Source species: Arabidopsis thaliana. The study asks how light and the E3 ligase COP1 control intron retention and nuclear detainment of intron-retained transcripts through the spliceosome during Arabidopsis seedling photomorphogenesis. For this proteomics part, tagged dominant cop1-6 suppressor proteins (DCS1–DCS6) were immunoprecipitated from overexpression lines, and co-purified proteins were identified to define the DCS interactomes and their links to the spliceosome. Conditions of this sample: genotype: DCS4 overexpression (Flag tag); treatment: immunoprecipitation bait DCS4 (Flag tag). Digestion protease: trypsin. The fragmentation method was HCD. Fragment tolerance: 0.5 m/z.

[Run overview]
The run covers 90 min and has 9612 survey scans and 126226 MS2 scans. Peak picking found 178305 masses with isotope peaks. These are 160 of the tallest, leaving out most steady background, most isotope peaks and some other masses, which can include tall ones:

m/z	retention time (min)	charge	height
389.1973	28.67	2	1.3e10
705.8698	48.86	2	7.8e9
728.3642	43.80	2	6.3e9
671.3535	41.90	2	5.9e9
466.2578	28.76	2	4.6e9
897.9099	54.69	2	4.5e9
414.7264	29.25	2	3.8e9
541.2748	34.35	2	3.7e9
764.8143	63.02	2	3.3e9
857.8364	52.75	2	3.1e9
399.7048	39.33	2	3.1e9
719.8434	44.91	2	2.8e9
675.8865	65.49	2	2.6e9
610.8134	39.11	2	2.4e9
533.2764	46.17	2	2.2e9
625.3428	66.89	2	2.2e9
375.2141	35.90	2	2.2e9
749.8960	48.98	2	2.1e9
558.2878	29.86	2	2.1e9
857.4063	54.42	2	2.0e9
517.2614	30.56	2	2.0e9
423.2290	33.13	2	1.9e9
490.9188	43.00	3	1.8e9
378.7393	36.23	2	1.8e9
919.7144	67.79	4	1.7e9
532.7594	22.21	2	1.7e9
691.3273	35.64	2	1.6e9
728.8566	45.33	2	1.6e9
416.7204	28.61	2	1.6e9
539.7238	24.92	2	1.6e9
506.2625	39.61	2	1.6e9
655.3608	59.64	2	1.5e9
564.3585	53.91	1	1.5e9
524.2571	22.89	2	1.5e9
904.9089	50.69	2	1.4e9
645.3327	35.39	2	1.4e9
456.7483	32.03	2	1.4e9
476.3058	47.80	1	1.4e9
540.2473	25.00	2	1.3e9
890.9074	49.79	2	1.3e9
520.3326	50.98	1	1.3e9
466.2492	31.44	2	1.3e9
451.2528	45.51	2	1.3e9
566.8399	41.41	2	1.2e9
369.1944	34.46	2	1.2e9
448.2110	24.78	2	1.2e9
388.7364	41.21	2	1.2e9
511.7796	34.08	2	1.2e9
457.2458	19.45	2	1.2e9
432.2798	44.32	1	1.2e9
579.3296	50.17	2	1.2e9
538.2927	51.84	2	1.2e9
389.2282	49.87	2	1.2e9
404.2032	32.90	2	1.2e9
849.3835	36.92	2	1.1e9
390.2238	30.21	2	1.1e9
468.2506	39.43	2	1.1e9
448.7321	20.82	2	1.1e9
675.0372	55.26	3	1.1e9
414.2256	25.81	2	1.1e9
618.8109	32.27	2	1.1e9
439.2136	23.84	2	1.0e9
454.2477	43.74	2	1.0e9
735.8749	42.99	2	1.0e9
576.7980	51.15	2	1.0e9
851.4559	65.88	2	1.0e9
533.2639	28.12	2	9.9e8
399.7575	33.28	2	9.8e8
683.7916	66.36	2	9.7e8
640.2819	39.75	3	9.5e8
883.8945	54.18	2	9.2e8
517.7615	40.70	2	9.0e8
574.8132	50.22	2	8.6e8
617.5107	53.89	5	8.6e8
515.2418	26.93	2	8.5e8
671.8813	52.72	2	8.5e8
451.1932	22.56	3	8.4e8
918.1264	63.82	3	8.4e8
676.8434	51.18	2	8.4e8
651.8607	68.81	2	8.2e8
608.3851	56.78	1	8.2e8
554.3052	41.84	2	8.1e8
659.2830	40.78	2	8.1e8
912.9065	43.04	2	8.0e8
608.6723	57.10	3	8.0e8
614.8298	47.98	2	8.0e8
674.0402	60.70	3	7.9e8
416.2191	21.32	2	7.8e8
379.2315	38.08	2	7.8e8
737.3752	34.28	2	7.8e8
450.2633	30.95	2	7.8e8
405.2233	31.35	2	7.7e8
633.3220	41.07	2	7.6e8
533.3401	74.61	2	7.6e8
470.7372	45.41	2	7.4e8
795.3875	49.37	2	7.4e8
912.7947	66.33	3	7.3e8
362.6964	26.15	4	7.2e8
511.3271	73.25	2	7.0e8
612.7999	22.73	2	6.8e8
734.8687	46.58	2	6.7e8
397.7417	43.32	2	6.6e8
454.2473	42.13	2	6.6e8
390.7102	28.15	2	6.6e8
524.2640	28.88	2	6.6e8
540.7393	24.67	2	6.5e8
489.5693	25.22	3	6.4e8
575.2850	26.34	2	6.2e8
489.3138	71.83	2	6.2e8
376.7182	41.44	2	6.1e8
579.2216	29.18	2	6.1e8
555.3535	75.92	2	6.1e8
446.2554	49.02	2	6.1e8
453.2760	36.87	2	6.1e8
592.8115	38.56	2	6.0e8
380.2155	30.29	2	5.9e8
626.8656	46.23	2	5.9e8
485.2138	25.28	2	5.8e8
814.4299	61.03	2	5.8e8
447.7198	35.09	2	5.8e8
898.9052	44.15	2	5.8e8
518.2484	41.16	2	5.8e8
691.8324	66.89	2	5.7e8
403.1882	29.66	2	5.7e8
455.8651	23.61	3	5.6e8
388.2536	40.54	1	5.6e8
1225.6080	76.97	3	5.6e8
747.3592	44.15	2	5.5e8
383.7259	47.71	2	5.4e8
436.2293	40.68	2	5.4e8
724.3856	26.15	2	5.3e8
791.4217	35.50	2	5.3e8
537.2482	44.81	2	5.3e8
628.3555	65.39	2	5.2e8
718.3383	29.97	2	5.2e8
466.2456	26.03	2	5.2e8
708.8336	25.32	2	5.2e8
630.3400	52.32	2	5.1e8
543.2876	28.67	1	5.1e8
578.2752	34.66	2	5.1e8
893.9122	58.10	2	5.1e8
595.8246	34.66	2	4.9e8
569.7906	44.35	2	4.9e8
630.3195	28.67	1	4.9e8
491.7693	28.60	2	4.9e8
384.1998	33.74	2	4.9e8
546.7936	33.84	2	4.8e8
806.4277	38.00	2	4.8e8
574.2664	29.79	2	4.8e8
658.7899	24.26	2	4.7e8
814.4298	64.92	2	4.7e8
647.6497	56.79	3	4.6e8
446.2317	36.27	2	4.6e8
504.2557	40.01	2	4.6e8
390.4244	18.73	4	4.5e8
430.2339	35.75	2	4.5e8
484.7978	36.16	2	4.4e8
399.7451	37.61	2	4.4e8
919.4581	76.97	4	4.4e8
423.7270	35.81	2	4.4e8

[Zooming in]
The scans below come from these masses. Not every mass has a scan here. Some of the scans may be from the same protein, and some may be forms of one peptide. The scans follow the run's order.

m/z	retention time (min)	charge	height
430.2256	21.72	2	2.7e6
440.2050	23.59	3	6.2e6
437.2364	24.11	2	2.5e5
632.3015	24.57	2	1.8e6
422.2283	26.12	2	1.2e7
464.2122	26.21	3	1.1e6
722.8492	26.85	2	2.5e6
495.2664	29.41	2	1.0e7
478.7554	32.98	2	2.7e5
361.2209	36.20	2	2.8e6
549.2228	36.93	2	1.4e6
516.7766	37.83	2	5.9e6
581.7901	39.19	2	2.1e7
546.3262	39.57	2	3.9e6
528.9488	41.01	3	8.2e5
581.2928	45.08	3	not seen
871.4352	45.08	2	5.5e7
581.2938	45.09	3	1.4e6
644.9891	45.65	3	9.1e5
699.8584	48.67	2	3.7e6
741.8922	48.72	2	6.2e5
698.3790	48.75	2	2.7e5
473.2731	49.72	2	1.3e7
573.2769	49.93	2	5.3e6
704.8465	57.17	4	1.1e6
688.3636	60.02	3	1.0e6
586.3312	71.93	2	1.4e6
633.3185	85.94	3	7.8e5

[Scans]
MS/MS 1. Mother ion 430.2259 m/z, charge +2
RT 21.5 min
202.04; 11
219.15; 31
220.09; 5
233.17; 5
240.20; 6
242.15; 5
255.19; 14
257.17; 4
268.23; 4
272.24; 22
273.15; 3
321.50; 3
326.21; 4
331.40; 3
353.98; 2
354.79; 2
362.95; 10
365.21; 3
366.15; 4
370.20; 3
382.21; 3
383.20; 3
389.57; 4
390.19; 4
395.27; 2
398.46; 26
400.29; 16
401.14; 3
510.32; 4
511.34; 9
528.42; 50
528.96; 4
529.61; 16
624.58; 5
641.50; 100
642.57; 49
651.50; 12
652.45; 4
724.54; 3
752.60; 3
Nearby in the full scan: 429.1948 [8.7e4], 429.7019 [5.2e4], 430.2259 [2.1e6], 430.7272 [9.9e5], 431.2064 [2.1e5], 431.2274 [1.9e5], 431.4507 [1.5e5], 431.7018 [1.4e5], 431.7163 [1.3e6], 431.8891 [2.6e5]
What it could be:
* AM[Oxidation]IQQPR	confident, 99%
Source protein: ATP-dependent Clp protease proteolytic subunit-related protein 3, chloroplastic (CLPR3, Q8L770)
Peak labels: 219.15 (b2), 255.19 (y2-NH3), 272.24 (y2), 382.21 (y3-H2O), 383.20 (y3-NH3), 400.29 (y3), 401.14 (y3 M+1), 510.32 (y4-H2O), 511.34 (y4-NH3), 528.42 (y4), 641.50 (y5), 642.57 (y5 M+1)

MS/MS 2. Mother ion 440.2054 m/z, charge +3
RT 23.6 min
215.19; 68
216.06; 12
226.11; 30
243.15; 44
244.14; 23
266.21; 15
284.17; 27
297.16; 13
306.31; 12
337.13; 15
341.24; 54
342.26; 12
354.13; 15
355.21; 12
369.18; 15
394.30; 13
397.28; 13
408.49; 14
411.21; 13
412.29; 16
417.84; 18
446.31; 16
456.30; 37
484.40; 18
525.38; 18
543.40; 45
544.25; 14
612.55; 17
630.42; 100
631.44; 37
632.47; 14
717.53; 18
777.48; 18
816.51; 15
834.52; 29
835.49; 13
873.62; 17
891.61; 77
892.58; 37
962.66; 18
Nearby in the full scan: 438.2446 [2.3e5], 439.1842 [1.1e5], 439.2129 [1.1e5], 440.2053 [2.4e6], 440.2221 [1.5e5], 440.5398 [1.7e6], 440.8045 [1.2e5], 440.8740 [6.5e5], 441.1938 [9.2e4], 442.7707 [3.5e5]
What it could be: no reliable match

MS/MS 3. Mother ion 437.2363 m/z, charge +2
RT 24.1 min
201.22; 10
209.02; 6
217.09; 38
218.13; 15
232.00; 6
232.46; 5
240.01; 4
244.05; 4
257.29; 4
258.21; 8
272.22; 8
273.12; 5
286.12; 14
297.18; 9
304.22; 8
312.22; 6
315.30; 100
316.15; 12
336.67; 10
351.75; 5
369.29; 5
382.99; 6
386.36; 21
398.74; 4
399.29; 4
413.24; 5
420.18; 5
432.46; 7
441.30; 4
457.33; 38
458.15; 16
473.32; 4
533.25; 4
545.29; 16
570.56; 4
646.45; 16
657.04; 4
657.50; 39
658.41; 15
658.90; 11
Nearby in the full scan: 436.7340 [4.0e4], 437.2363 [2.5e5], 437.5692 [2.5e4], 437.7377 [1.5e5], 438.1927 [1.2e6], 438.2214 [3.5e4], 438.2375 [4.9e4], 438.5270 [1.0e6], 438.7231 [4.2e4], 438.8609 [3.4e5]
What it could be:
* SESIAAPAK	confident, 99%
Source protein: folate gamma-glutamyl hydrolase (AT9943_LOCUS5850, A0A7G2E3Y8)
Peak labels: 201.22 (y2-NH3), 217.09 (b2), 286.12 (b3-H2O or y6(2+)), 297.18 (y3-H2O), 304.22 (b3), 315.30 (y3), 369.29 (y4-NH3), 386.36 (y4), 399.29 (b4-H2O), 457.33 (y5), 458.15 (y5 M+1), 570.56 (y6), 657.50 (y7), 658.41 (y7 M+1)

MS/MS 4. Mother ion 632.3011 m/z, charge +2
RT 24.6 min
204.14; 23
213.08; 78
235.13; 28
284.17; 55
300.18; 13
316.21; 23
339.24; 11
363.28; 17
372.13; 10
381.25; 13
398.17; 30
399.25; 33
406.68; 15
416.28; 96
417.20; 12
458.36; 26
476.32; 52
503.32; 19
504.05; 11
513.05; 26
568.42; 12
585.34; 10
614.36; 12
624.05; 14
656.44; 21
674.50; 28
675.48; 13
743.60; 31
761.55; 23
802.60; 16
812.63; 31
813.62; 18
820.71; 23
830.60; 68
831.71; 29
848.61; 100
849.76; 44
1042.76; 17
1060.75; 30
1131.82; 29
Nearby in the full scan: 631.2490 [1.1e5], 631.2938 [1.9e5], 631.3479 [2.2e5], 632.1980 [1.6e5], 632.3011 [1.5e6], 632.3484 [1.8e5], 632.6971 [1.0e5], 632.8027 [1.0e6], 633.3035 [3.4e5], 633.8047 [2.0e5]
What it could be:
* HPVAAPTSSPDAN	confident, 99%
Source protein: Cysteine and histidine-rich domain-containing protein RAR1 (RAR1, Q9SE33)
Peak labels: 204.14 (y2), 235.13 (b2), 316.21 (b3-H2O), 399.25 (y4-NH3), 416.28 (y4), 417.20 (y4 M+1), 458.36 (b5-H2O), 476.32 (b5), 503.32 (y5), 656.44 (b7-H2O), 674.50 (b7), 675.48 (b7 M+1), 743.60 (b8-H2O), 761.55 (b8), 830.60 (b9-H2O), 831.71 (b9-H2O M+1), 848.61 (b9), 849.76 (b9 M+1), 1060.75 (b11), 1131.82 (b12)

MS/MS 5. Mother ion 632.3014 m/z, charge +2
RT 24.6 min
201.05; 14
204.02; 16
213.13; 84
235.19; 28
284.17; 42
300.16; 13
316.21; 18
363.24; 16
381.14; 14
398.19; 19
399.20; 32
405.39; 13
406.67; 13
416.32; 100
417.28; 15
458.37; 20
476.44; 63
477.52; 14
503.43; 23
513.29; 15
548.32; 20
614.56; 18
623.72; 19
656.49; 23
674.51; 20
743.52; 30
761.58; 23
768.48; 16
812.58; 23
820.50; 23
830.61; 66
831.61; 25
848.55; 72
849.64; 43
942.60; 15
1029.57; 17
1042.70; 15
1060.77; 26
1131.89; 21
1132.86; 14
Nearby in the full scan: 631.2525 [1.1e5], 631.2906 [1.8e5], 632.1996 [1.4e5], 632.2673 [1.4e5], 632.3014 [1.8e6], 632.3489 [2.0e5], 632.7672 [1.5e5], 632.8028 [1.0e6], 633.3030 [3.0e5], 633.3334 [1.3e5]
Same precursor as scan 4 and at about the same time. Shared peaks include that scan's b2, b5, b7, b8, b9, b11, y4 and y5.
What it could be:
* HPVAAPTSSPDAN	confident, 99%
Source protein: Cysteine and histidine-rich domain-containing protein RAR1 (RAR1, Q9SE33)
Peak labels: 235.19 (b2), 405.39 (b4), 416.32 (y4), 417.28 (y4 M+1), 458.37 (b5-H2O), 476.44 (b5), 477.52 (b5 M+1), 503.43 (y5), 623.72 (prec-H2O(2+)), 656.49 (b7-H2O), 674.51 (b7), 743.52 (b8-H2O), 761.58 (b8), 830.61 (b9-H2O), 831.61 (b9-H2O M+1), 848.55 (b9), 849.64 (b9 M+1), 1029.57 (y11), 1042.70 (b11-H2O), 1060.77 (b11)

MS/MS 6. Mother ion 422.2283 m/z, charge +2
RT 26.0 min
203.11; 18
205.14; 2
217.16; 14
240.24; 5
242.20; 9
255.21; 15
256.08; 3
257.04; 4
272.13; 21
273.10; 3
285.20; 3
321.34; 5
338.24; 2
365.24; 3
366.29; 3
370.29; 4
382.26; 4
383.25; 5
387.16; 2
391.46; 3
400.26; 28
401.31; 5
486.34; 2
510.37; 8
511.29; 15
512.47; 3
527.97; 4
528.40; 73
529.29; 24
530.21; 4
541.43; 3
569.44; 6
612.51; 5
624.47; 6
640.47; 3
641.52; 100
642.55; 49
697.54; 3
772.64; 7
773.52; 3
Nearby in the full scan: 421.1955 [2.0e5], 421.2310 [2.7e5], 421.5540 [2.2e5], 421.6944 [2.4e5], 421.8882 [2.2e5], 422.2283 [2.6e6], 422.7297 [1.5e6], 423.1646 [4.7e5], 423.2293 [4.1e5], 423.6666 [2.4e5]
Against scan 1, the neutral mass is about 16.00 Da lighter. The peaks in common include that scan's y2, y3, y4 and y5. Moved by the same mass: that scan's b2 to 203.11.
What it could be:
* AMIQQPR	confident, 99%
Source protein: ATP-dependent Clp protease proteolytic subunit-related protein 3, chloroplastic (CLPR3, Q8L770)
Peak labels: 203.11 (b2), 255.21 (y2-NH3), 272.13 (y2), 382.26 (y3-H2O), 383.25 (y3-NH3), 400.26 (y3), 401.31 (y3 M+1), 511.29 (y4-NH3), 512.47 (y4-NH3 M+1), 528.40 (y4), 529.29 (y4 M+1), 624.47 (y5-NH3), 641.52 (y5), 642.55 (y5 M+1)

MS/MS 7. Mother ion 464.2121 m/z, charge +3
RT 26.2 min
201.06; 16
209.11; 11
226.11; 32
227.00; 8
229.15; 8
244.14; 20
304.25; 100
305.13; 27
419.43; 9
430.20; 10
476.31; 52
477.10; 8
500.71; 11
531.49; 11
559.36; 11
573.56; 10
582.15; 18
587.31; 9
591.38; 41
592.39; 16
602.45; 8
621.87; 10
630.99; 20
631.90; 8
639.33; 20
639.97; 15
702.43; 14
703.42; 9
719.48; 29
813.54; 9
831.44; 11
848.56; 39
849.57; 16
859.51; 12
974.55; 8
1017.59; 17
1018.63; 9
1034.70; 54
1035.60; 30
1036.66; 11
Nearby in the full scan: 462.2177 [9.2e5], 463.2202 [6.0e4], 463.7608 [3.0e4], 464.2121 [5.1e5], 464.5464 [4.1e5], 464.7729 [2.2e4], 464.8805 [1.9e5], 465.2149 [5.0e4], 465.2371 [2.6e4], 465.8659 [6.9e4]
What it could be:
* LDKWEQDGDER	confident, 99%
Source protein: Probable sucrose-phosphatase 2 (SPP2, Q9SJ66)
Peak labels: 229.15 (b2), 304.25 (y2), 419.43 (y3), 476.31 (y4), 582.15 (y9(2+)), 591.38 (y5), 592.39 (y5 M+1), 639.33 (y10(2+)), 702.43 (y6-NH3), 719.48 (y6), 831.44 (y7-NH3), 848.56 (y7), 849.57 (y7 M+1), 1034.70 (y8), 1035.60 (y8 M+1)

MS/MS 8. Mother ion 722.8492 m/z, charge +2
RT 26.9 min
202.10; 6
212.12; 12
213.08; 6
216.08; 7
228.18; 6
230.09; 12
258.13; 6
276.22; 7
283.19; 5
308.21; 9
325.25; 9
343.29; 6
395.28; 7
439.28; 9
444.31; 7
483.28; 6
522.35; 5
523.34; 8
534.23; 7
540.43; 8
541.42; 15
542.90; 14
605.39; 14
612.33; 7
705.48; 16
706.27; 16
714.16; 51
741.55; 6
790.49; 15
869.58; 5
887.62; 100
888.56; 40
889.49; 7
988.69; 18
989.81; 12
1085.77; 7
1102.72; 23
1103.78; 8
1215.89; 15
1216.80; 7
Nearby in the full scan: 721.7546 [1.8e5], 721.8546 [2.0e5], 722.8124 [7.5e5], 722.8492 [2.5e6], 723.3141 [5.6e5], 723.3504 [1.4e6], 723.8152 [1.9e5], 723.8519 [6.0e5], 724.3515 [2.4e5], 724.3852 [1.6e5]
What it could be:
* QTLNTPGQAEEEK	confident, 99%
Source protein: Cysteine and histidine-rich domain-containing protein RAR1 (RAR1, Q9SE33)
Peak labels: 276.22 (y2), 325.25 (b3-H2O), 343.29 (b3), 439.28 (b4-H2O), 444.31 (y8(2+)), 540.43 (b5-H2O), 541.42 (b5-NH3), 542.90 (y10-H2O(2+)), 605.39 (y5), 714.16 (prec-H2O(2+)), 790.49 (y7), 869.58 (y8-H2O), 887.62 (y8), 888.56 (y8 M+1), 988.69 (y9), 989.81 (y9 M+1), 1085.77 (y10-NH3), 1102.72 (y10), 1103.78 (y10 M+1), 1215.89 (y11), 1216.80 (y11 M+1)

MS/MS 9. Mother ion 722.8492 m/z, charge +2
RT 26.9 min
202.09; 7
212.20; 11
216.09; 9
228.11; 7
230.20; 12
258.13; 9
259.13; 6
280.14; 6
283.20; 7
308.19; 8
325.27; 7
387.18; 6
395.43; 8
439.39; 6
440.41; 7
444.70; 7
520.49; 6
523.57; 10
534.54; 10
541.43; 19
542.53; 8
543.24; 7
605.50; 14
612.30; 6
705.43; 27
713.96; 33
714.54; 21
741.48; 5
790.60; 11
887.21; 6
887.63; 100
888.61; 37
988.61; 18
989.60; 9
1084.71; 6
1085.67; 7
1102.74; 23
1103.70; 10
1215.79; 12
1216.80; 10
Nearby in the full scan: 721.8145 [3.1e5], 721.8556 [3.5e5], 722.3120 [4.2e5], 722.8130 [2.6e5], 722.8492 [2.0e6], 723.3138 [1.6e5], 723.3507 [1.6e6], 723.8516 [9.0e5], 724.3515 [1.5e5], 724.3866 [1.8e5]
Same precursor as scan 8 and at about the same time. Recurring here: scan 8's y5, y7, y8, y8(2+), y9, y10 and y11.
What it could be:
* QTLNTPGQAEEEK	confident, 99%
Source protein: Cysteine and histidine-rich domain-containing protein RAR1 (RAR1, Q9SE33)
Peak labels: 212.20 (b2-H2O), 230.20 (b2), 325.27 (b3-H2O), 439.39 (b4-H2O), 440.41 (b4-NH3), 444.70 (y8(2+)), 534.54 (y4), 541.43 (b5-NH3), 542.53 (b5-NH3 M+1), 605.50 (y5), 713.96 (prec-H2O(2+)), 790.60 (y7), 887.63 (y8), 888.61 (y8 M+1), 988.61 (y9), 989.60 (y9 M+1), 1084.71 (y10-H2O), 1085.67 (y10-NH3), 1102.74 (y10), 1103.70 (y10 M+1), 1215.79 (y11), 1216.80 (y11 M+1)

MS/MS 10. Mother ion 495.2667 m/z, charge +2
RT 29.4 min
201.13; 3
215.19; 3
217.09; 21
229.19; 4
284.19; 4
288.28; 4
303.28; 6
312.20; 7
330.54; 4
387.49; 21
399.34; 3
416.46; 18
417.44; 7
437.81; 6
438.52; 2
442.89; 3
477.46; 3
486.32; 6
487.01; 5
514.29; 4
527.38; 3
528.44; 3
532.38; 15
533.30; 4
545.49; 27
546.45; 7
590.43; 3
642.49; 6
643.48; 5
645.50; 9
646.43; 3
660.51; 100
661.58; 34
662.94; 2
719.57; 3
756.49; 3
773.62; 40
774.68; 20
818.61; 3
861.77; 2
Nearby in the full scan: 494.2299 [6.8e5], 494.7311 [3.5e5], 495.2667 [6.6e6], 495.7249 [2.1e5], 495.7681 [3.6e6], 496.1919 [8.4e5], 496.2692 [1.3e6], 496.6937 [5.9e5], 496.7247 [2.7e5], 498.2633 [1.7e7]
What it could be:
* DTIDELRK	confident, 99%
Source protein: Probable sucrose-phosphatase 2 (SPP2, Q9SJ66)
Peak labels: 217.09 (b2), 303.28 (y2), 312.20 (b3-H2O), 387.49 (y6(2+)), 399.34 (y3-NH3), 416.46 (y3), 527.38 (y4-H2O), 545.49 (y4), 642.49 (y5-H2O), 660.51 (y5), 661.58 (y5 M+1), 756.49 (y6-NH3), 773.62 (y6), 774.68 (y6 M+1)

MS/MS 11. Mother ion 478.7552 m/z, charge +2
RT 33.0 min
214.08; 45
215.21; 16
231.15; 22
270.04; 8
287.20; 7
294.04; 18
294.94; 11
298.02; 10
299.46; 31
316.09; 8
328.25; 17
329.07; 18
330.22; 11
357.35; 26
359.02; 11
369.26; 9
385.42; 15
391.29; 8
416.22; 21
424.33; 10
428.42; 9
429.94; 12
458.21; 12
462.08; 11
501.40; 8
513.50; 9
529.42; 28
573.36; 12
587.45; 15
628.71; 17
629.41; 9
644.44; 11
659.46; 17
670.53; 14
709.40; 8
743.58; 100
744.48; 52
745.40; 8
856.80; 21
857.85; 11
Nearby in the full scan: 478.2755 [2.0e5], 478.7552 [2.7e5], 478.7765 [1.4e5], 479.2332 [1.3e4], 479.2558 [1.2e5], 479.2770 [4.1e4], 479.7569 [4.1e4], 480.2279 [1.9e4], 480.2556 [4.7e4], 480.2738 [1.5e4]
What it could be:
* NVDVIGKPD	confident, 99%
Source protein: At3g24040 (Q6NKY9)
Peak labels: 214.08 (b2), 231.15 (y2), 329.07 (b3), 359.02 (y3), 416.22 (y4), 428.42 (b4), 529.42 (y5), 709.40 (b7-NH3), 743.58 (y7), 744.48 (y7 M+1)

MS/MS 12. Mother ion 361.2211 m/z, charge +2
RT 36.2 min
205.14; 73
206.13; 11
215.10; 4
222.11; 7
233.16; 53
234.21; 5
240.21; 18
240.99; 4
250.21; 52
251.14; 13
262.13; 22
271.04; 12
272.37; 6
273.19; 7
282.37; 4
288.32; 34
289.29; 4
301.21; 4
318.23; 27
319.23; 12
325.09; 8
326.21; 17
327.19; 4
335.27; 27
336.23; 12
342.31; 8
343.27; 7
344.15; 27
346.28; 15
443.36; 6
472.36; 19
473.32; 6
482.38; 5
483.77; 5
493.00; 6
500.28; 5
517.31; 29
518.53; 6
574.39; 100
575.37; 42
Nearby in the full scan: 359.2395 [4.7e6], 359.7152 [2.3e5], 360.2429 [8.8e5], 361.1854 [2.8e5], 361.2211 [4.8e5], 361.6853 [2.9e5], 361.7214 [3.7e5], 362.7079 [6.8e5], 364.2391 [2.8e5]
What it could be:
* FGGKKGK	confident, 98%
Source protein: Tapetal oleosin GRP-17 (GRP17, Q9LY09)
Peak labels: 205.14 (b2), 262.13 (b3), 443.36 (y4-NH3), 517.31 (y5), 574.39 (y6)

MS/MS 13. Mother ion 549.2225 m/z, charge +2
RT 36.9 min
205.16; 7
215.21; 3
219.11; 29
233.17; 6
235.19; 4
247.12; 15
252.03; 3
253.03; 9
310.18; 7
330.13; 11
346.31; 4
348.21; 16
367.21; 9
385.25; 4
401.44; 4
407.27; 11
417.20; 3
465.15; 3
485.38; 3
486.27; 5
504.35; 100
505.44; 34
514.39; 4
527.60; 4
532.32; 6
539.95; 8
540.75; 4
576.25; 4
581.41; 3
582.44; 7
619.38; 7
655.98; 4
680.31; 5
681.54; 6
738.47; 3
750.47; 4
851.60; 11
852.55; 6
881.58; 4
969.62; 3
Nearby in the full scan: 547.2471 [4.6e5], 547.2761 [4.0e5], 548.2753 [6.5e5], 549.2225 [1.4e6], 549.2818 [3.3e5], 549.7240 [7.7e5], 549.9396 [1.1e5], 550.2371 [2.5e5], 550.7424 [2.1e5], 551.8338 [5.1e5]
What it could be:
* DMTMDPPGPH	confident, 99%
Source protein: Aconitate hydratase 3, mitochondrial (ACO3, Q9SIB9)
Peak labels: 219.11 (a2), 235.19 (y2-H2O), 247.12 (b2), 253.03 (y5(2+) or y2), 330.13 (b3-H2O), 348.21 (b3), 407.27 (y4), 504.35 (y5), 505.44 (y5 M+1), 576.25 (b5-H2O), 619.38 (y6), 750.47 (y7), 851.60 (y8), 852.55 (y8 M+1)

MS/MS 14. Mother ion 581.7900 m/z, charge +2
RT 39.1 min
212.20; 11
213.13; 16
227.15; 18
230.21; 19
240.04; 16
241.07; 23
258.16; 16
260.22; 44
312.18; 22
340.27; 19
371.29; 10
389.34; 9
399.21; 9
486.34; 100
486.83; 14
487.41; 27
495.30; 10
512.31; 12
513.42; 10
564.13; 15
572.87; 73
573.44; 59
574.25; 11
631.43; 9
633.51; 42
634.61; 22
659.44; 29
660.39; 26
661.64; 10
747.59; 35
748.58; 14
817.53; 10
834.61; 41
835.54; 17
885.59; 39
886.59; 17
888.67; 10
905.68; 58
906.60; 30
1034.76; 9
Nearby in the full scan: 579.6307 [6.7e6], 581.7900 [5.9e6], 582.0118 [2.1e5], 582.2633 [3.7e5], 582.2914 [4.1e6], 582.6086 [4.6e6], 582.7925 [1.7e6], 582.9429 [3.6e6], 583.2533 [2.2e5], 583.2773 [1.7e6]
What it could be:
* QEASNFPELK	confident, 99%
Source protein: Probable sucrose-phosphatase 2 (SPP2, Q9SJ66)
Peak labels: 230.21 (a2), 240.04 (b2-H2O), 241.07 (b2-NH3), 258.16 (b2), 260.22 (y2), 312.18 (b3-NH3), 371.29 (y3-H2O), 389.34 (y3), 399.21 (b4-NH3), 486.34 (y4), 512.31 (b5-H2O), 572.87 (prec-H2O(2+)), 633.51 (y5), 634.61 (y5 M+1), 659.44 (b6-H2O), 747.59 (y6), 748.58 (y6 M+1), 817.53 (y7-NH3), 834.61 (y7), 835.54 (y7 M+1), 885.59 (b8-H2O), 886.59 (b8-H2O M+1), 888.67 (y8-NH3), 905.68 (y8), 906.60 (y8 M+1), 1034.76 (y9)

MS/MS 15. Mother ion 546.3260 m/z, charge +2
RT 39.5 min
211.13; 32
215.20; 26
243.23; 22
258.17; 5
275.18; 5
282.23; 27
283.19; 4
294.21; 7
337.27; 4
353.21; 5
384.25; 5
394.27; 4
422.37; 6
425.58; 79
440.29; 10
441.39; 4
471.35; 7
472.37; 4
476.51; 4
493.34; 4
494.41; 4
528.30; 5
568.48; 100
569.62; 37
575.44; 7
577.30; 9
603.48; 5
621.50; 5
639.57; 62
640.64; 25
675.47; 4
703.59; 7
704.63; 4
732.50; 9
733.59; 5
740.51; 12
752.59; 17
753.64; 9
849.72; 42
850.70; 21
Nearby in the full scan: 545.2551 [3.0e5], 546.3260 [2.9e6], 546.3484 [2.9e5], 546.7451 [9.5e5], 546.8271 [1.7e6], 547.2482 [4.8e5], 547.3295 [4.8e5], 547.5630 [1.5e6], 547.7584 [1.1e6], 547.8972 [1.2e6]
What it could be:
* IEPLAPPVQK	confident, 99%
Source protein: Cysteine and histidine-rich domain-containing protein RAR1 (RAR1, Q9SE33)
Peak labels: 215.20 (a2), 243.23 (b2), 258.17 (y2-NH3), 275.18 (y2), 425.58 (y8(2+)), 471.35 (y4), 568.48 (y5), 569.62 (y5 M+1), 603.48 (b6-H2O), 621.50 (b6), 639.57 (y6), 640.64 (y6 M+1), 752.59 (y7), 753.64 (y7 M+1), 849.72 (y8), 850.70 (y8 M+1)

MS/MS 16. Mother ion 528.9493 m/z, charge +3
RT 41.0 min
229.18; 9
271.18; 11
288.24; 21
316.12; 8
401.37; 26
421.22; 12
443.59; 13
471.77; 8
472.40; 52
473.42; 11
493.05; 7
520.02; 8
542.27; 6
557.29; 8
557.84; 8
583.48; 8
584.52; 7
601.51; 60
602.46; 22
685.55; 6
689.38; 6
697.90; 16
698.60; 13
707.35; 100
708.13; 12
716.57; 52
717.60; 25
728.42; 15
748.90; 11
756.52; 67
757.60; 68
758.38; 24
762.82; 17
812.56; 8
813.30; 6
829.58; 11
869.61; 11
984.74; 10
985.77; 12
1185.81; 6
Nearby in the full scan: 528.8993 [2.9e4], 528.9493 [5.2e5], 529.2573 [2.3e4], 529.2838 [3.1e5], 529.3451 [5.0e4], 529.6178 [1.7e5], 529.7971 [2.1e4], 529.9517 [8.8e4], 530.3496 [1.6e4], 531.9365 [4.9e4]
What it could be:
* ATNRPSELDEAILR	confident, 99%
Source protein: AAA+ ATPase domain-containing protein (At5g53540, A0A654GAV3)
Peak labels: 288.24 (y2), 401.37 (y3), 472.40 (y4), 473.42 (y4 M+1), 493.05 (b9(2+)), 557.29 (b10(2+)), 583.48 (y5-H2O), 601.51 (y5), 602.46 (y5 M+1), 707.35 (y12(2+)), 716.57 (y6), 717.60 (y6 M+1), 756.52 (b7), 757.60 (y13(2+)), 812.56 (y7-NH3), 829.58 (y7), 869.61 (b8), 984.74 (b9)

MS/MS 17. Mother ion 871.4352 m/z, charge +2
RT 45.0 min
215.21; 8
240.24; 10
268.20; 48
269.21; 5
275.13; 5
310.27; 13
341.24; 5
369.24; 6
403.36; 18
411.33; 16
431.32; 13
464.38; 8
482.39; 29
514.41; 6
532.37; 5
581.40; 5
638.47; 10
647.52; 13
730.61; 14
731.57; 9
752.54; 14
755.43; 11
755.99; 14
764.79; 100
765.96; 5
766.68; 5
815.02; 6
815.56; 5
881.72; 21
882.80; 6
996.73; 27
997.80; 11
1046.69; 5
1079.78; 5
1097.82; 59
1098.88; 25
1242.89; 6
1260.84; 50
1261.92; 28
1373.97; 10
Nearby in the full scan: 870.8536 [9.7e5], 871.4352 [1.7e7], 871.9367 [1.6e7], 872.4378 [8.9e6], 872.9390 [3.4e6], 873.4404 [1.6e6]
What it could be:
* ITPGLYTDENGVATYK	confident, 99%
Source protein: Nucleic acid-binding, OB-fold-like protein (At2g40660, Q93VB0)
Peak labels: 215.21 (b2), 310.27 (y2), 341.24 (a4), 369.24 (b4), 411.33 (y3), 482.39 (y4 or b5), 581.40 (y5), 638.47 (y6), 752.54 (y7), 755.43 (y14-H2O(2+)), 764.79 (y14(2+)), 815.02 (y15(2+)), 881.72 (y8), 882.80 (y8 M+1), 996.73 (y9), 997.80 (y9 M+1), 1079.78 (y10-H2O), 1097.82 (y10), 1098.88 (y10 M+1), 1260.84 (y11 or b12), 1373.97 (y12)

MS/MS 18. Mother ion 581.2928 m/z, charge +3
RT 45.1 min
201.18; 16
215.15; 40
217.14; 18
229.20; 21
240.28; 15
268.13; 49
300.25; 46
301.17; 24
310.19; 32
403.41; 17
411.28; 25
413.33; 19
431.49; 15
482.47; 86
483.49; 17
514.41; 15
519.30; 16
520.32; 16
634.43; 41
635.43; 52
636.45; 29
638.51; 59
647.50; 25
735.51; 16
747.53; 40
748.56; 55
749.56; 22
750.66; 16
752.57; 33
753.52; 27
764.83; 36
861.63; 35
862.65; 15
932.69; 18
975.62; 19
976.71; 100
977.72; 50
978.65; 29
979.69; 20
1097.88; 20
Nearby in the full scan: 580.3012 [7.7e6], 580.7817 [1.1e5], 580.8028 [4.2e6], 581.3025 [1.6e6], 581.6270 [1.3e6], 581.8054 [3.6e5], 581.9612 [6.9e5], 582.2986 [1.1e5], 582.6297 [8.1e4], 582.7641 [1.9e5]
The same neutral mass as scan 17, in a different charge state and at about the same time. Shared peaks include that scan's b2, y2, y3, y6, y7, y10 and y14(2+).
What it could be:
* ITPGLYTDENGVATYK	confident, 99%
Source protein: Nucleic acid-binding, OB-fold-like protein (At2g40660, Q93VB0)
Peak labels: 215.15 (b2), 310.19 (y2), 411.28 (y3), 431.49 (b8(2+)), 482.47 (y4 or b5), 638.51 (y6), 735.51 (y7-NH3), 752.57 (y7), 764.83 (y14(2+)), 861.63 (b8), 862.65 (b8 M+1), 1097.88 (y10)

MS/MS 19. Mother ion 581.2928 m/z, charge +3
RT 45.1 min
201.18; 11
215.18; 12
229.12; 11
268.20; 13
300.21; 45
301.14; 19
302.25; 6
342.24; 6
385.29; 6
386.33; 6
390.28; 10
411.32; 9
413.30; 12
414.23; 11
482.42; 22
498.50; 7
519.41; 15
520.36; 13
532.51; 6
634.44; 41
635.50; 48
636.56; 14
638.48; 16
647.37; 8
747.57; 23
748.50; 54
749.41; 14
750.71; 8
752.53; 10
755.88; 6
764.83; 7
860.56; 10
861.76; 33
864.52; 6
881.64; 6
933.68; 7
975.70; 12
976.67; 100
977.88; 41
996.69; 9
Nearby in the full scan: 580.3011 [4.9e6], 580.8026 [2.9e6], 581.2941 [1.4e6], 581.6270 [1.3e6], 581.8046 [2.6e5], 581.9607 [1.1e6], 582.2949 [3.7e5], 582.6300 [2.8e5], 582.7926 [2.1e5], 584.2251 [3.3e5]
Same precursor as scan 18 and at about the same time. The peaks in common include that scan's b2, y3, y6, y7 and y14(2+).
What it could be:
* ITPGLYTDENGVATYK	probable, 90%
Source protein: Nucleic acid-binding, OB-fold-like protein (At2g40660, Q93VB0)
Peak labels: 215.18 (b2), 411.32 (y3), 482.42 (y4 or b5), 638.48 (y6), 752.53 (y7), 764.83 (y14(2+)), 864.52 (y8-NH3), 881.64 (y8), 996.69 (y9)

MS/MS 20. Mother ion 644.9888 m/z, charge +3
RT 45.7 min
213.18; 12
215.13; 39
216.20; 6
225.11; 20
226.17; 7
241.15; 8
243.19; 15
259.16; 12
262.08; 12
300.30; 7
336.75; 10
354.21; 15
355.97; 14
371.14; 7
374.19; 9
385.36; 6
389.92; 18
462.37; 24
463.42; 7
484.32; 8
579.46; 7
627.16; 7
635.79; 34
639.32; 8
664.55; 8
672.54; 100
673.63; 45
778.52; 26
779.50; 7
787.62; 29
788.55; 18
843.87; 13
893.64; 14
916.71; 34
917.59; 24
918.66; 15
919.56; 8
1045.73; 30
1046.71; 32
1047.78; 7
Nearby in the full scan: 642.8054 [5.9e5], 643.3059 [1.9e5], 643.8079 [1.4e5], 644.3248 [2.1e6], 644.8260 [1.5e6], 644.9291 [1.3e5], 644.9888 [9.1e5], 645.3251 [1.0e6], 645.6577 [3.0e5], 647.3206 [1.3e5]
What it could be:
* VIVEAALNTEDPQYQDK	probable, 90%
Source protein: COP9 signalosome complex subunit 3 (AT9943_LOCUS19111, A0A7G2FEI6)
Peak labels: 213.18 (b2), 262.08 (y2), 389.92 (y6(2+) or y3), 484.32 (a5), 627.16 (b12(2+)), 639.32 (prec-H2O(3+)), 778.52 (y6), 779.50 (y6 M+1)

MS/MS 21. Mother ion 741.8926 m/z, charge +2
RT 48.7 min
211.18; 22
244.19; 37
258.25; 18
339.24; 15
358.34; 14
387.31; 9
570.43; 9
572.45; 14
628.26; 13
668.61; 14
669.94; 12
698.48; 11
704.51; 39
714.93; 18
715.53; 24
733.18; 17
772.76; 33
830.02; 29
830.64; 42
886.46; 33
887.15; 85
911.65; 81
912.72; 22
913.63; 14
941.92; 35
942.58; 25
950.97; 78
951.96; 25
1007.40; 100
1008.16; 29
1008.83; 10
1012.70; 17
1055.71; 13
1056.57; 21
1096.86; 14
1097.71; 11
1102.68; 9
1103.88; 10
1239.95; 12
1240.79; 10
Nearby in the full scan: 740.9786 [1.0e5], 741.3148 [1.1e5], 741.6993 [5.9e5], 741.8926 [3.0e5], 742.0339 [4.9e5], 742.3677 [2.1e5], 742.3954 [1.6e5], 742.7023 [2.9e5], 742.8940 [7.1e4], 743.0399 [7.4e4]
What it could be:
* SGIEGKPEDVLNPK	confident, 99%
Source protein: Nucleic acid-binding, OB-fold-like protein (At2g40660, Q93VB0)
Peak labels: 244.19 (y2), 258.25 (b3), 358.34 (y3), 387.31 (b4), 570.43 (y5), 572.45 (b6), 668.61 (y6-NH3), 669.94 (y12(2+)), 698.48 (y13(2+)), 733.18 (prec-H2O(2+)), 911.65 (y8), 912.72 (y8 M+1), 1012.70 (b10), 1096.86 (y10), 1097.71 (y10 M+1), 1239.95 (b12), 1240.79 (b12 M+1)

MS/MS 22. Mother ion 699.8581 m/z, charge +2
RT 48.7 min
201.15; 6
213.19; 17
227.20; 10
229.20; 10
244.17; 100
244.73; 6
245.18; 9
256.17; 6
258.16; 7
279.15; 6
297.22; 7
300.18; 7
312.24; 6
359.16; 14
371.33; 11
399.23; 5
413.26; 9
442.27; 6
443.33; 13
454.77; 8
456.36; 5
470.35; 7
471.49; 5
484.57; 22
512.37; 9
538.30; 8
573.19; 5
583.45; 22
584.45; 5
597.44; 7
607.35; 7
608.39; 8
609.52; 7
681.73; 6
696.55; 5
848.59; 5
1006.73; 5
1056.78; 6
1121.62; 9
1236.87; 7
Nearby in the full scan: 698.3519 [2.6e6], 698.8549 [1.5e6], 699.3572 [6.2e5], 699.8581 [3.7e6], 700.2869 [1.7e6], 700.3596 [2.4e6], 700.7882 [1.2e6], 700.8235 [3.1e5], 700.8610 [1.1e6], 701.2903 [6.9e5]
What it could be:
* VIVEAALNTEDPQ	confident, 99%
Source protein: COP9 signalosome complex subunit 3 (AT9943_LOCUS19111, A0A7G2FEI6)
Peak labels: 213.19 (b2), 227.20 (y2-NH3), 244.17 (y2), 312.24 (b3), 359.16 (y3), 413.26 (a4), 470.35 (y4-H2O), 512.37 (b5), 583.45 (b6), 584.45 (b6 M+1), 696.55 (b7)

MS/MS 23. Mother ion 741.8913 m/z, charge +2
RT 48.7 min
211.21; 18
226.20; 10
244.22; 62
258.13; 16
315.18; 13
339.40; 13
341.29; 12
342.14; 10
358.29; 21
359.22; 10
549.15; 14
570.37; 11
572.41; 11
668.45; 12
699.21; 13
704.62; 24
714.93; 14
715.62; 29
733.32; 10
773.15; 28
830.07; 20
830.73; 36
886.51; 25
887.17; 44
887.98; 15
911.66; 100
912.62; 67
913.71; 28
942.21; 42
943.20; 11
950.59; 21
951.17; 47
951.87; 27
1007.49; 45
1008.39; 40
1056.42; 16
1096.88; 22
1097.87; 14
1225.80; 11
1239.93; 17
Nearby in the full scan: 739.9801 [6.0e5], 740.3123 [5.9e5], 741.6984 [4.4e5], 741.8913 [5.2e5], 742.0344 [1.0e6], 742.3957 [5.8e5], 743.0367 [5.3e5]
Same precursor as scan 21 and at about the same time. Shared peaks include that scan's b3, b6, b12, y2, y3, y5, y8 and y10.
What it could be:
* SGIEGKPEDVLNPK	confident, 99%
Source protein: Nucleic acid-binding, OB-fold-like protein (At2g40660, Q93VB0)
Peak labels: 226.20 (y2-H2O), 244.22 (y2), 258.13 (b3), 341.29 (y3-NH3), 358.29 (y3), 549.15 (y10(2+)), 570.37 (y5), 572.41 (b6), 668.45 (y6-NH3), 733.32 (prec-H2O(2+)), 911.66 (y8), 912.62 (y8 M+1), 1096.88 (y10), 1097.87 (y10 M+1), 1225.80 (y11), 1239.93 (b12)

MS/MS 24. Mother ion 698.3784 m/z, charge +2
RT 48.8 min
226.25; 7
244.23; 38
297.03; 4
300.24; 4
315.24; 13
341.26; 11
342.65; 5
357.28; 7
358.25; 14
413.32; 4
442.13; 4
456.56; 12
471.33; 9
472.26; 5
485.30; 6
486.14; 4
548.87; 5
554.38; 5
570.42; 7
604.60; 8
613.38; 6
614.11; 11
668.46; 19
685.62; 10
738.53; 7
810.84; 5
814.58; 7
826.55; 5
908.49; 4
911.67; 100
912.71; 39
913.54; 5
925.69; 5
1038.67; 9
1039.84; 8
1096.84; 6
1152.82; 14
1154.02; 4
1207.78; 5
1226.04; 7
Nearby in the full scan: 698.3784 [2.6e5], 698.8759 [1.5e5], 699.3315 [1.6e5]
Against scan 23, this peptide measures about 87.03 Da lighter. The two peak together, so the shorter may have broken off the longer in the ion source. Shared peaks include that scan's y2, y3, y5, y8, y10 and y10(2+). Moved by the same mass: that scan's b6 to 485.30 (b5 here), b12 to 1152.82 (b11 here).
What it could be:
* GIEGKPEDVLNPK	confident, 99%
Source protein: Nucleic acid-binding, OB-fold-like protein (At2g40660, Q93VB0)
Peak labels: 226.25 (y2-H2O), 244.23 (y2), 300.24 (b3), 341.26 (y3-NH3), 357.28 (b4), 358.25 (y3), 456.56 (y8(2+)), 471.33 (y4), 485.30 (b5), 548.87 (y10(2+)), 554.38 (a6), 570.42 (y5), 613.38 (y11(2+)), 668.46 (y6-NH3), 685.62 (y6), 814.58 (y7), 826.55 (b8), 908.49 (b9-NH3), 911.67 (y8), 912.71 (y8 M+1), 925.69 (b9), 1038.67 (b10), 1096.84 (y10), 1152.82 (b11), 1154.02 (b11 M+1), 1207.78 (y11-H2O)

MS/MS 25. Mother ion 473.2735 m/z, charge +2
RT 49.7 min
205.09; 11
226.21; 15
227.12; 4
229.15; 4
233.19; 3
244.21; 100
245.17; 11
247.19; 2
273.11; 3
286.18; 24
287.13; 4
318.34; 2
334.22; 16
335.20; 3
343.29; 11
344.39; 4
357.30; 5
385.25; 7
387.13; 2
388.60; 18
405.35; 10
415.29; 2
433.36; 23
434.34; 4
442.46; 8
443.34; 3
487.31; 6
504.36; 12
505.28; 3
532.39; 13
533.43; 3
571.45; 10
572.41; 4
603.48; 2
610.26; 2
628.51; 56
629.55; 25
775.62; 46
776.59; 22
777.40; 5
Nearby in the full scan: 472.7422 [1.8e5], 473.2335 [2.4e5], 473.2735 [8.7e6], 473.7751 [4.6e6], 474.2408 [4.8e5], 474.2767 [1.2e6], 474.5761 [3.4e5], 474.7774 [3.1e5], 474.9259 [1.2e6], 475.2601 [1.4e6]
What it could be:
* GLFGEVVPK	confident, 99%
Source protein: Peptidyl-prolyl cis-trans isomerase CYP20-3, chloroplastic (CYP20-3, P34791)
Peak labels: 226.21 (y2-H2O), 244.21 (y2), 286.18 (y5(2+)), 318.34 (b3), 343.29 (y3), 357.30 (b4-H2O), 388.60 (y7(2+)), 442.46 (y4), 443.34 (y4 M+1), 504.36 (b5), 505.28 (b5 M+1), 571.45 (y5), 572.41 (y5 M+1), 603.48 (b6), 628.51 (y6), 629.55 (y6 M+1), 775.62 (y7), 776.59 (y7 M+1)

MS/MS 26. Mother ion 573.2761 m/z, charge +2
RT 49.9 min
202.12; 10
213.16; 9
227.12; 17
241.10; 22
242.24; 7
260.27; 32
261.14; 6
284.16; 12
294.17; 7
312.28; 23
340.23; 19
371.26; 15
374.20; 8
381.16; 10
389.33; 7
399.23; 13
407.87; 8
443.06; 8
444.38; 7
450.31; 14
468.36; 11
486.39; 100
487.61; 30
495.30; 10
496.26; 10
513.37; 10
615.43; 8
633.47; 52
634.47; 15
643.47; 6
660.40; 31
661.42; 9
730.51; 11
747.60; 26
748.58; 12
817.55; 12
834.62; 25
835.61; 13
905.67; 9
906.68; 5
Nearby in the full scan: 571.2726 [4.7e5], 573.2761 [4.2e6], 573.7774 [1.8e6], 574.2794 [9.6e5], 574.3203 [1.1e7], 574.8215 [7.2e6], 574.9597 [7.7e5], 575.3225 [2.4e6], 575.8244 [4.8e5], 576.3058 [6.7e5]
Against scan 14, the neutral mass is about 17.03 Da lighter. The peaks in common include that scan's y2, y3, y4, y5, y6, y7 and y8. Moved by the same mass: that scan's b2 to 241.10.
What it could be:
* [Gln->pyro-Glu]-QEASNFPELK	confident, 99%
Source protein: Probable sucrose-phosphatase 2 (SPP2, Q9SJ66)
Peak labels: 213.16 (a2), 241.10 (b2), 260.27 (y2), 284.16 (a3), 294.17 (b3-H2O), 312.28 (b3), 371.26 (a4), 381.16 (b4-H2O), 389.33 (y3), 399.23 (b4), 444.38 (y8-H2O(2+)), 468.36 (y4-H2O), 486.39 (y4), 495.30 (b5-H2O), 496.26 (b5-NH3), 513.37 (b5), 615.43 (y5-H2O), 633.47 (y5), 634.47 (y5 M+1), 643.47 (b6-NH3), 660.40 (b6), 661.42 (b6 M+1), 730.51 (y6-NH3), 747.60 (y6), 748.58 (y6 M+1), 817.55 (y7-NH3), 834.62 (y7), 835.61 (y7 M+1), 905.67 (y8), 906.68 (y8 M+1)

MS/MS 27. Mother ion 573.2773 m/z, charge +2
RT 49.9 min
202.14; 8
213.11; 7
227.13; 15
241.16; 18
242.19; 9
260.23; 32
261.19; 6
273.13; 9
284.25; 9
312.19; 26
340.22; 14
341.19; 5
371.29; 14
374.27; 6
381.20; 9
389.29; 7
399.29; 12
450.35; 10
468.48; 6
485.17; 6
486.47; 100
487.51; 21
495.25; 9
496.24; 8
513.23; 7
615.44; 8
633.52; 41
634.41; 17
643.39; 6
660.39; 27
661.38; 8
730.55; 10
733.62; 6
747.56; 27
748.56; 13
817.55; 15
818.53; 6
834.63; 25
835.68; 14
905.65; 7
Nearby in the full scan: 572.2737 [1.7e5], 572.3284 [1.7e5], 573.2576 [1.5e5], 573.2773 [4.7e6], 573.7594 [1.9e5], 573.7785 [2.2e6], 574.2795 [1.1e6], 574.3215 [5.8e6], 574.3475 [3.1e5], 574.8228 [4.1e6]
Same precursor as scan 26 and at about the same time. Shared peaks include scan 26's b6, y2, y3, y4, y5, y6, y7 and y8.
What it could be:
* [Gln->pyro-Glu]-QEASNFPELK	confident, 99%
Source protein: Probable sucrose-phosphatase 2 (SPP2, Q9SJ66)
Peak labels: 213.11 (a2), 241.16 (b2), 260.23 (y2), 284.25 (a3), 312.19 (b3), 371.29 (a4), 374.27 (y6(2+)), 381.20 (b4-H2O), 389.29 (y3), 399.29 (b4), 468.48 (y4-H2O), 486.47 (y4), 487.51 (y4 M+1), 495.25 (b5-H2O), 513.23 (b5), 615.44 (y5-H2O), 633.52 (y5), 634.41 (y5 M+1), 643.39 (b6-NH3), 660.39 (b6), 661.38 (b6 M+1), 730.55 (y6-NH3), 747.56 (y6), 748.56 (y6 M+1), 817.55 (y7-NH3), 818.53 (y7-NH3 M+1), 834.63 (y7), 835.68 (y7 M+1), 905.65 (y8)

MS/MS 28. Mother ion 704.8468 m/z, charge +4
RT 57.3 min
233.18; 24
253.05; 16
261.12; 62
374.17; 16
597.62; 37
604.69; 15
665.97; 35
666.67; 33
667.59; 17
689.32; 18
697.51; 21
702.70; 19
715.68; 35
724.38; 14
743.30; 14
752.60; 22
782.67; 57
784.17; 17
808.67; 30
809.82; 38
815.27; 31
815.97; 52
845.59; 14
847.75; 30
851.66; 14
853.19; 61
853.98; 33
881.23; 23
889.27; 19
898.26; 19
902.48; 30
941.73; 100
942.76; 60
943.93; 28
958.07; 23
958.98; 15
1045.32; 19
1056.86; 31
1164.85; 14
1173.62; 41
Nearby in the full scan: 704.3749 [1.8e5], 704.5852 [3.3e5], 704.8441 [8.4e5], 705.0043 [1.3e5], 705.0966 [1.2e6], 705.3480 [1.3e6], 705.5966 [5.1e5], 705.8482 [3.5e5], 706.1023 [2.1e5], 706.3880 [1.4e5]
What it could be:
* LM[Oxidation]IVSDLDHTMVDHHDPENLSLLR	probable, 85%
Source protein: Probable sucrose-phosphatase 2 (SPP2, Q9SJ66)
Peak labels: 233.18 (a2), 261.12 (b2), 374.17 (b3), 597.62 (y10(2+)), 665.97 (y11(2+)), 697.51 (y6-H2O), 715.68 (y6), 815.27 (y21(3+)), 853.19 (y22(3+)), 881.23 (b15(2+)), 889.27 (y15(2+)), 941.73 (y8), 942.76 (y8 M+1), 1056.86 (y9)

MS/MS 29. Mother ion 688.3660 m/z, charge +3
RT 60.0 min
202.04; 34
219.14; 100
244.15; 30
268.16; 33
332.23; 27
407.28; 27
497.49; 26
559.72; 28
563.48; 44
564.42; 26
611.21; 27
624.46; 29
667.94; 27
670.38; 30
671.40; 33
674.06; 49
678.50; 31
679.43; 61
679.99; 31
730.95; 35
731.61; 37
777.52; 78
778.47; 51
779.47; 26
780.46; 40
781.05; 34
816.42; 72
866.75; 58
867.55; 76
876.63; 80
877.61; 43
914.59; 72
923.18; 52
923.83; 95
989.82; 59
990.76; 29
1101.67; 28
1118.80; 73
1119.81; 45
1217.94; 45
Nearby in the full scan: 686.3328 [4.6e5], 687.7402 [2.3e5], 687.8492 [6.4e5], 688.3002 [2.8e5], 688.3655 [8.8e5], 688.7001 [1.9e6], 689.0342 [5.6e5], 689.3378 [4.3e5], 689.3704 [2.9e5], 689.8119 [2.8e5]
What it could be:
* AM[Oxidation]LTAVDGAVELVVDRPYK	confident, 99%
Source protein: COP9 signalosome complex subunit 3 (AT9943_LOCUS19111, A0A7G2FEI6)
Peak labels: 219.14 (b2), 332.23 (b3), 407.28 (y3), 559.72 (y9(2+)), 563.48 (y4), 678.50 (y5), 730.95 (y13(2+)), 777.52 (y6), 778.47 (y6 M+1), 780.46 (y14(2+)), 816.42 (y15(2+)), 866.75 (y16(2+)), 876.63 (y7), 923.18 (y17(2+)), 989.82 (y8), 990.76 (y8 M+1), 1101.67 (y9-NH3), 1118.80 (y9), 1119.81 (y9 M+1), 1217.94 (y10)

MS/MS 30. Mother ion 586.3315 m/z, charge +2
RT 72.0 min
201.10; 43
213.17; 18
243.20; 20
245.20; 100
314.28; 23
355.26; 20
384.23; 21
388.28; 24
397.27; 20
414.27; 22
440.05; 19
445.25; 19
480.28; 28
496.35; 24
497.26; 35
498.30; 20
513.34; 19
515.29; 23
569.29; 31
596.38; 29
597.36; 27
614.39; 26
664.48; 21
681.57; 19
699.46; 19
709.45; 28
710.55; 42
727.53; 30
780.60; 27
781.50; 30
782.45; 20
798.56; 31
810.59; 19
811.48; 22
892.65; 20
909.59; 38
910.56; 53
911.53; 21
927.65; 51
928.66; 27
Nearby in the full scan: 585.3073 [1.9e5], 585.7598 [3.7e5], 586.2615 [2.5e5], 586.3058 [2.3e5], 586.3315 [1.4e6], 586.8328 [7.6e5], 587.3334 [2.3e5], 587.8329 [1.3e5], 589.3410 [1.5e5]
What it could be:
* VLGNETIAELL	confident, 99%
Source protein: COP9 signalosome complex subunit 3 (AT9943_LOCUS19111, A0A7G2FEI6)
Peak labels: 213.17 (b2), 245.20 (y2), 384.23 (b4), 445.25 (y4), 496.35 (b5-NH3), 513.34 (b5), 596.38 (b6-H2O), 614.39 (b6), 709.45 (b7-H2O), 727.53 (b7), 780.60 (b8-H2O), 781.50 (b8-NH3), 782.45 (b8-NH3 M+1), 798.56 (b8), 909.59 (b9-H2O), 910.56 (b9-NH3), 911.53 (b9-NH3 M+1), 927.65 (b9), 928.66 (b9 M+1)

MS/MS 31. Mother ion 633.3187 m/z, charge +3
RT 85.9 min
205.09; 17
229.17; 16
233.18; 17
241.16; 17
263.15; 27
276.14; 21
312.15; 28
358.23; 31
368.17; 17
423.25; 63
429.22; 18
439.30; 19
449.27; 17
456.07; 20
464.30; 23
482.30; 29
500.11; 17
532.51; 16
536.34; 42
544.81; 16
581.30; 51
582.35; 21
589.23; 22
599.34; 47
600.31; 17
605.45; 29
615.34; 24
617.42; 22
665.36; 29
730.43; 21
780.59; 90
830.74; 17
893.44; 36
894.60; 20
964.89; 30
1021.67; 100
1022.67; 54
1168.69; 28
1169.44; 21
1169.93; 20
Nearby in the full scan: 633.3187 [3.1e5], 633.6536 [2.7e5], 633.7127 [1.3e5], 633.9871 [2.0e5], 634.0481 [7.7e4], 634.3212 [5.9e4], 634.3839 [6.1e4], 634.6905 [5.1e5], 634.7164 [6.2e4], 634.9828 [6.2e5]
What it could be:
* EEASTVIFGALDELFEK	confident, 99%
Source protein: 3-ketoacyl-CoA synthase 10 (FDH, Q570B4)
Peak labels: 241.16 (b2-H2O), 276.14 (y2), 312.15 (b3-H2O), 423.25 (y3), 439.30 (b8(2+)), 536.34 (y4), 599.34 (b6-H2O), 600.31 (b6-H2O M+1), 617.42 (b6 or b12(2+)), 665.36 (y5), 730.43 (b7), 780.59 (y6), 893.44 (y7), 894.60 (y7 M+1), 1021.67 (y9), 1022.67 (y9 M+1), 1168.69 (y10)

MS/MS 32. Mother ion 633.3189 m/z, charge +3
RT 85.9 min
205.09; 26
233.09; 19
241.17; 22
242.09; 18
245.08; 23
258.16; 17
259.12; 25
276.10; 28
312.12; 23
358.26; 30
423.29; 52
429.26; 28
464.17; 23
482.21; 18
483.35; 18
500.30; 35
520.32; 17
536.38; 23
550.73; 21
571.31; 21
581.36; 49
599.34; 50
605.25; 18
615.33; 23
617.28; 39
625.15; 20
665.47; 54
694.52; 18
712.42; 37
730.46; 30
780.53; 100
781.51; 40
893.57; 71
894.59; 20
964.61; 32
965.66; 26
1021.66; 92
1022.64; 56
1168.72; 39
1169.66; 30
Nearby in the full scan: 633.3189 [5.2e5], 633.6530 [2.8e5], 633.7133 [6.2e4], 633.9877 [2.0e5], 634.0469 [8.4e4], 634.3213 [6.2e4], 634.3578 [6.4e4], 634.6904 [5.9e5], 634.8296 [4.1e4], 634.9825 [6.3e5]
Same precursor as scan 31 and at about the same time. Shared peaks include that scan's b7, y3, y4, y5, y6, y7, y9 and y10.
What it could be:
* EEASTVIFGALDELFEK	confident, 99%
Source protein: 3-ketoacyl-CoA synthase 10 (FDH, Q570B4)
Peak labels: 241.17 (b2-H2O), 258.16 (y2-H2O), 259.12 (b2), 312.12 (b3-H2O), 423.29 (y3), 500.30 (b5-H2O), 536.38 (y4), 599.34 (b6-H2O), 617.28 (b6 or b12(2+)), 665.47 (y5), 712.42 (b7-H2O), 730.46 (b7), 780.53 (y6), 781.51 (y6 M+1), 893.57 (y7), 894.59 (y7 M+1), 964.61 (y8), 1021.66 (y9), 1022.64 (y9 M+1), 1168.72 (y10), 1169.66 (y10 M+1)

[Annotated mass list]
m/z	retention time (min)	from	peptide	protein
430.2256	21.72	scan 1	AM[Oxidation]IQQPR	CLPR3
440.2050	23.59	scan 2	not assigned	-
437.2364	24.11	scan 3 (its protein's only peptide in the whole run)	SESIAAPAK	folate gamma-glutamyl hydrolase (A0A7G2E3Y8) (rests on one peptide)
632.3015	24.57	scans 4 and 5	HPVAAPTSSPDAN	RAR1
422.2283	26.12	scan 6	AMIQQPR	CLPR3
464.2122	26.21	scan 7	LDKWEQDGDER	SPP2
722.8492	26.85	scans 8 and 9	QTLNTPGQAEEEK	RAR1
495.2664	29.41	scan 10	DTIDELRK	SPP2
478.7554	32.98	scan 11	NVDVIGKPD	At3g24040 (Q6NKY9)
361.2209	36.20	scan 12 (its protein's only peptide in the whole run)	FGGKKGK	GRP17 (rests on one peptide)
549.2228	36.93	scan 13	DMTMDPPGPH	ACO3
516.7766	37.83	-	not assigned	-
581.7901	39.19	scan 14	QEASNFPELK	SPP2
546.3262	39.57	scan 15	IEPLAPPVQK	RAR1
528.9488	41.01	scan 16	ATNRPSELDEAILR	AAA+ ATPase domain-containing protein (A0A654GAV3)
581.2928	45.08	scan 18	ITPGLYTDENGVATYK	Nucleic acid-binding, OB-fold-like protein (Q93VB0)
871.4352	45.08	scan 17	ITPGLYTDENGVATYK	Nucleic acid-binding, OB-fold-like protein (Q93VB0)
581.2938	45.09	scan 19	ITPGLYTDENGVATYK	Nucleic acid-binding, OB-fold-like protein (Q93VB0)
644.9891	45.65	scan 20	VIVEAALNTEDPQYQDK	COP9 signalosome complex subunit 3 (A0A7G2FEI6)
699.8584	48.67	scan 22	VIVEAALNTEDPQ	COP9 signalosome complex subunit 3 (A0A7G2FEI6)
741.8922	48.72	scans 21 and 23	SGIEGKPEDVLNPK	Nucleic acid-binding, OB-fold-like protein (Q93VB0)
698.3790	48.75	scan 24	GIEGKPEDVLNPK	Nucleic acid-binding, OB-fold-like protein (Q93VB0)
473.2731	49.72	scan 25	GLFGEVVPK	CYP20-3
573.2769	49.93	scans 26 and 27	[Gln->pyro-Glu]-QEASNFPELK	SPP2
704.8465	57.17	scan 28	LM[Oxidation]IVSDLDHTMVDHHDPENLSLLR	SPP2
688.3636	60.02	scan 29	AM[Oxidation]LTAVDGAVELVVDRPYK	COP9 signalosome complex subunit 3 (A0A7G2FEI6)
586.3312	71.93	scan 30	VLGNETIAELL	COP9 signalosome complex subunit 3 (A0A7G2FEI6)
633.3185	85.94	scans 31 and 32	EEASTVIFGALDELFEK	FDH

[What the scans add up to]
- Scans 4, 5, 8, 9 and 15: 3 peptides of Cysteine and histidine-rich domain-containing protein RAR1 (RAR1, Q9SE33). These scans cover residues 85-97 and 126-148 of its 226 residues.
- Scans 7, 10, 14, 26, 27 and 28: 4 peptides of Probable sucrose-phosphatase 2 (SPP2, Q9SJ66). These scans cover residues 10-33, 109-118, 334-341 and 372-382 of its 422 residues.
- Scans 17, 18, 19, 21, 23 and 24: 3 peptides of Nucleic acid-binding, OB-fold-like protein (At2g40660, Q93VB0). These scans cover residues 333-346 and 353-368 of its 389 residues.
- Scans 20, 22, 29 and 30: 4 peptides of COP9 signalosome complex subunit 3 (AT9943_LOCUS19111, A0A7G2FEI6). These scans cover residues 548-558, 709-727 and 760-776 of its 921 residues.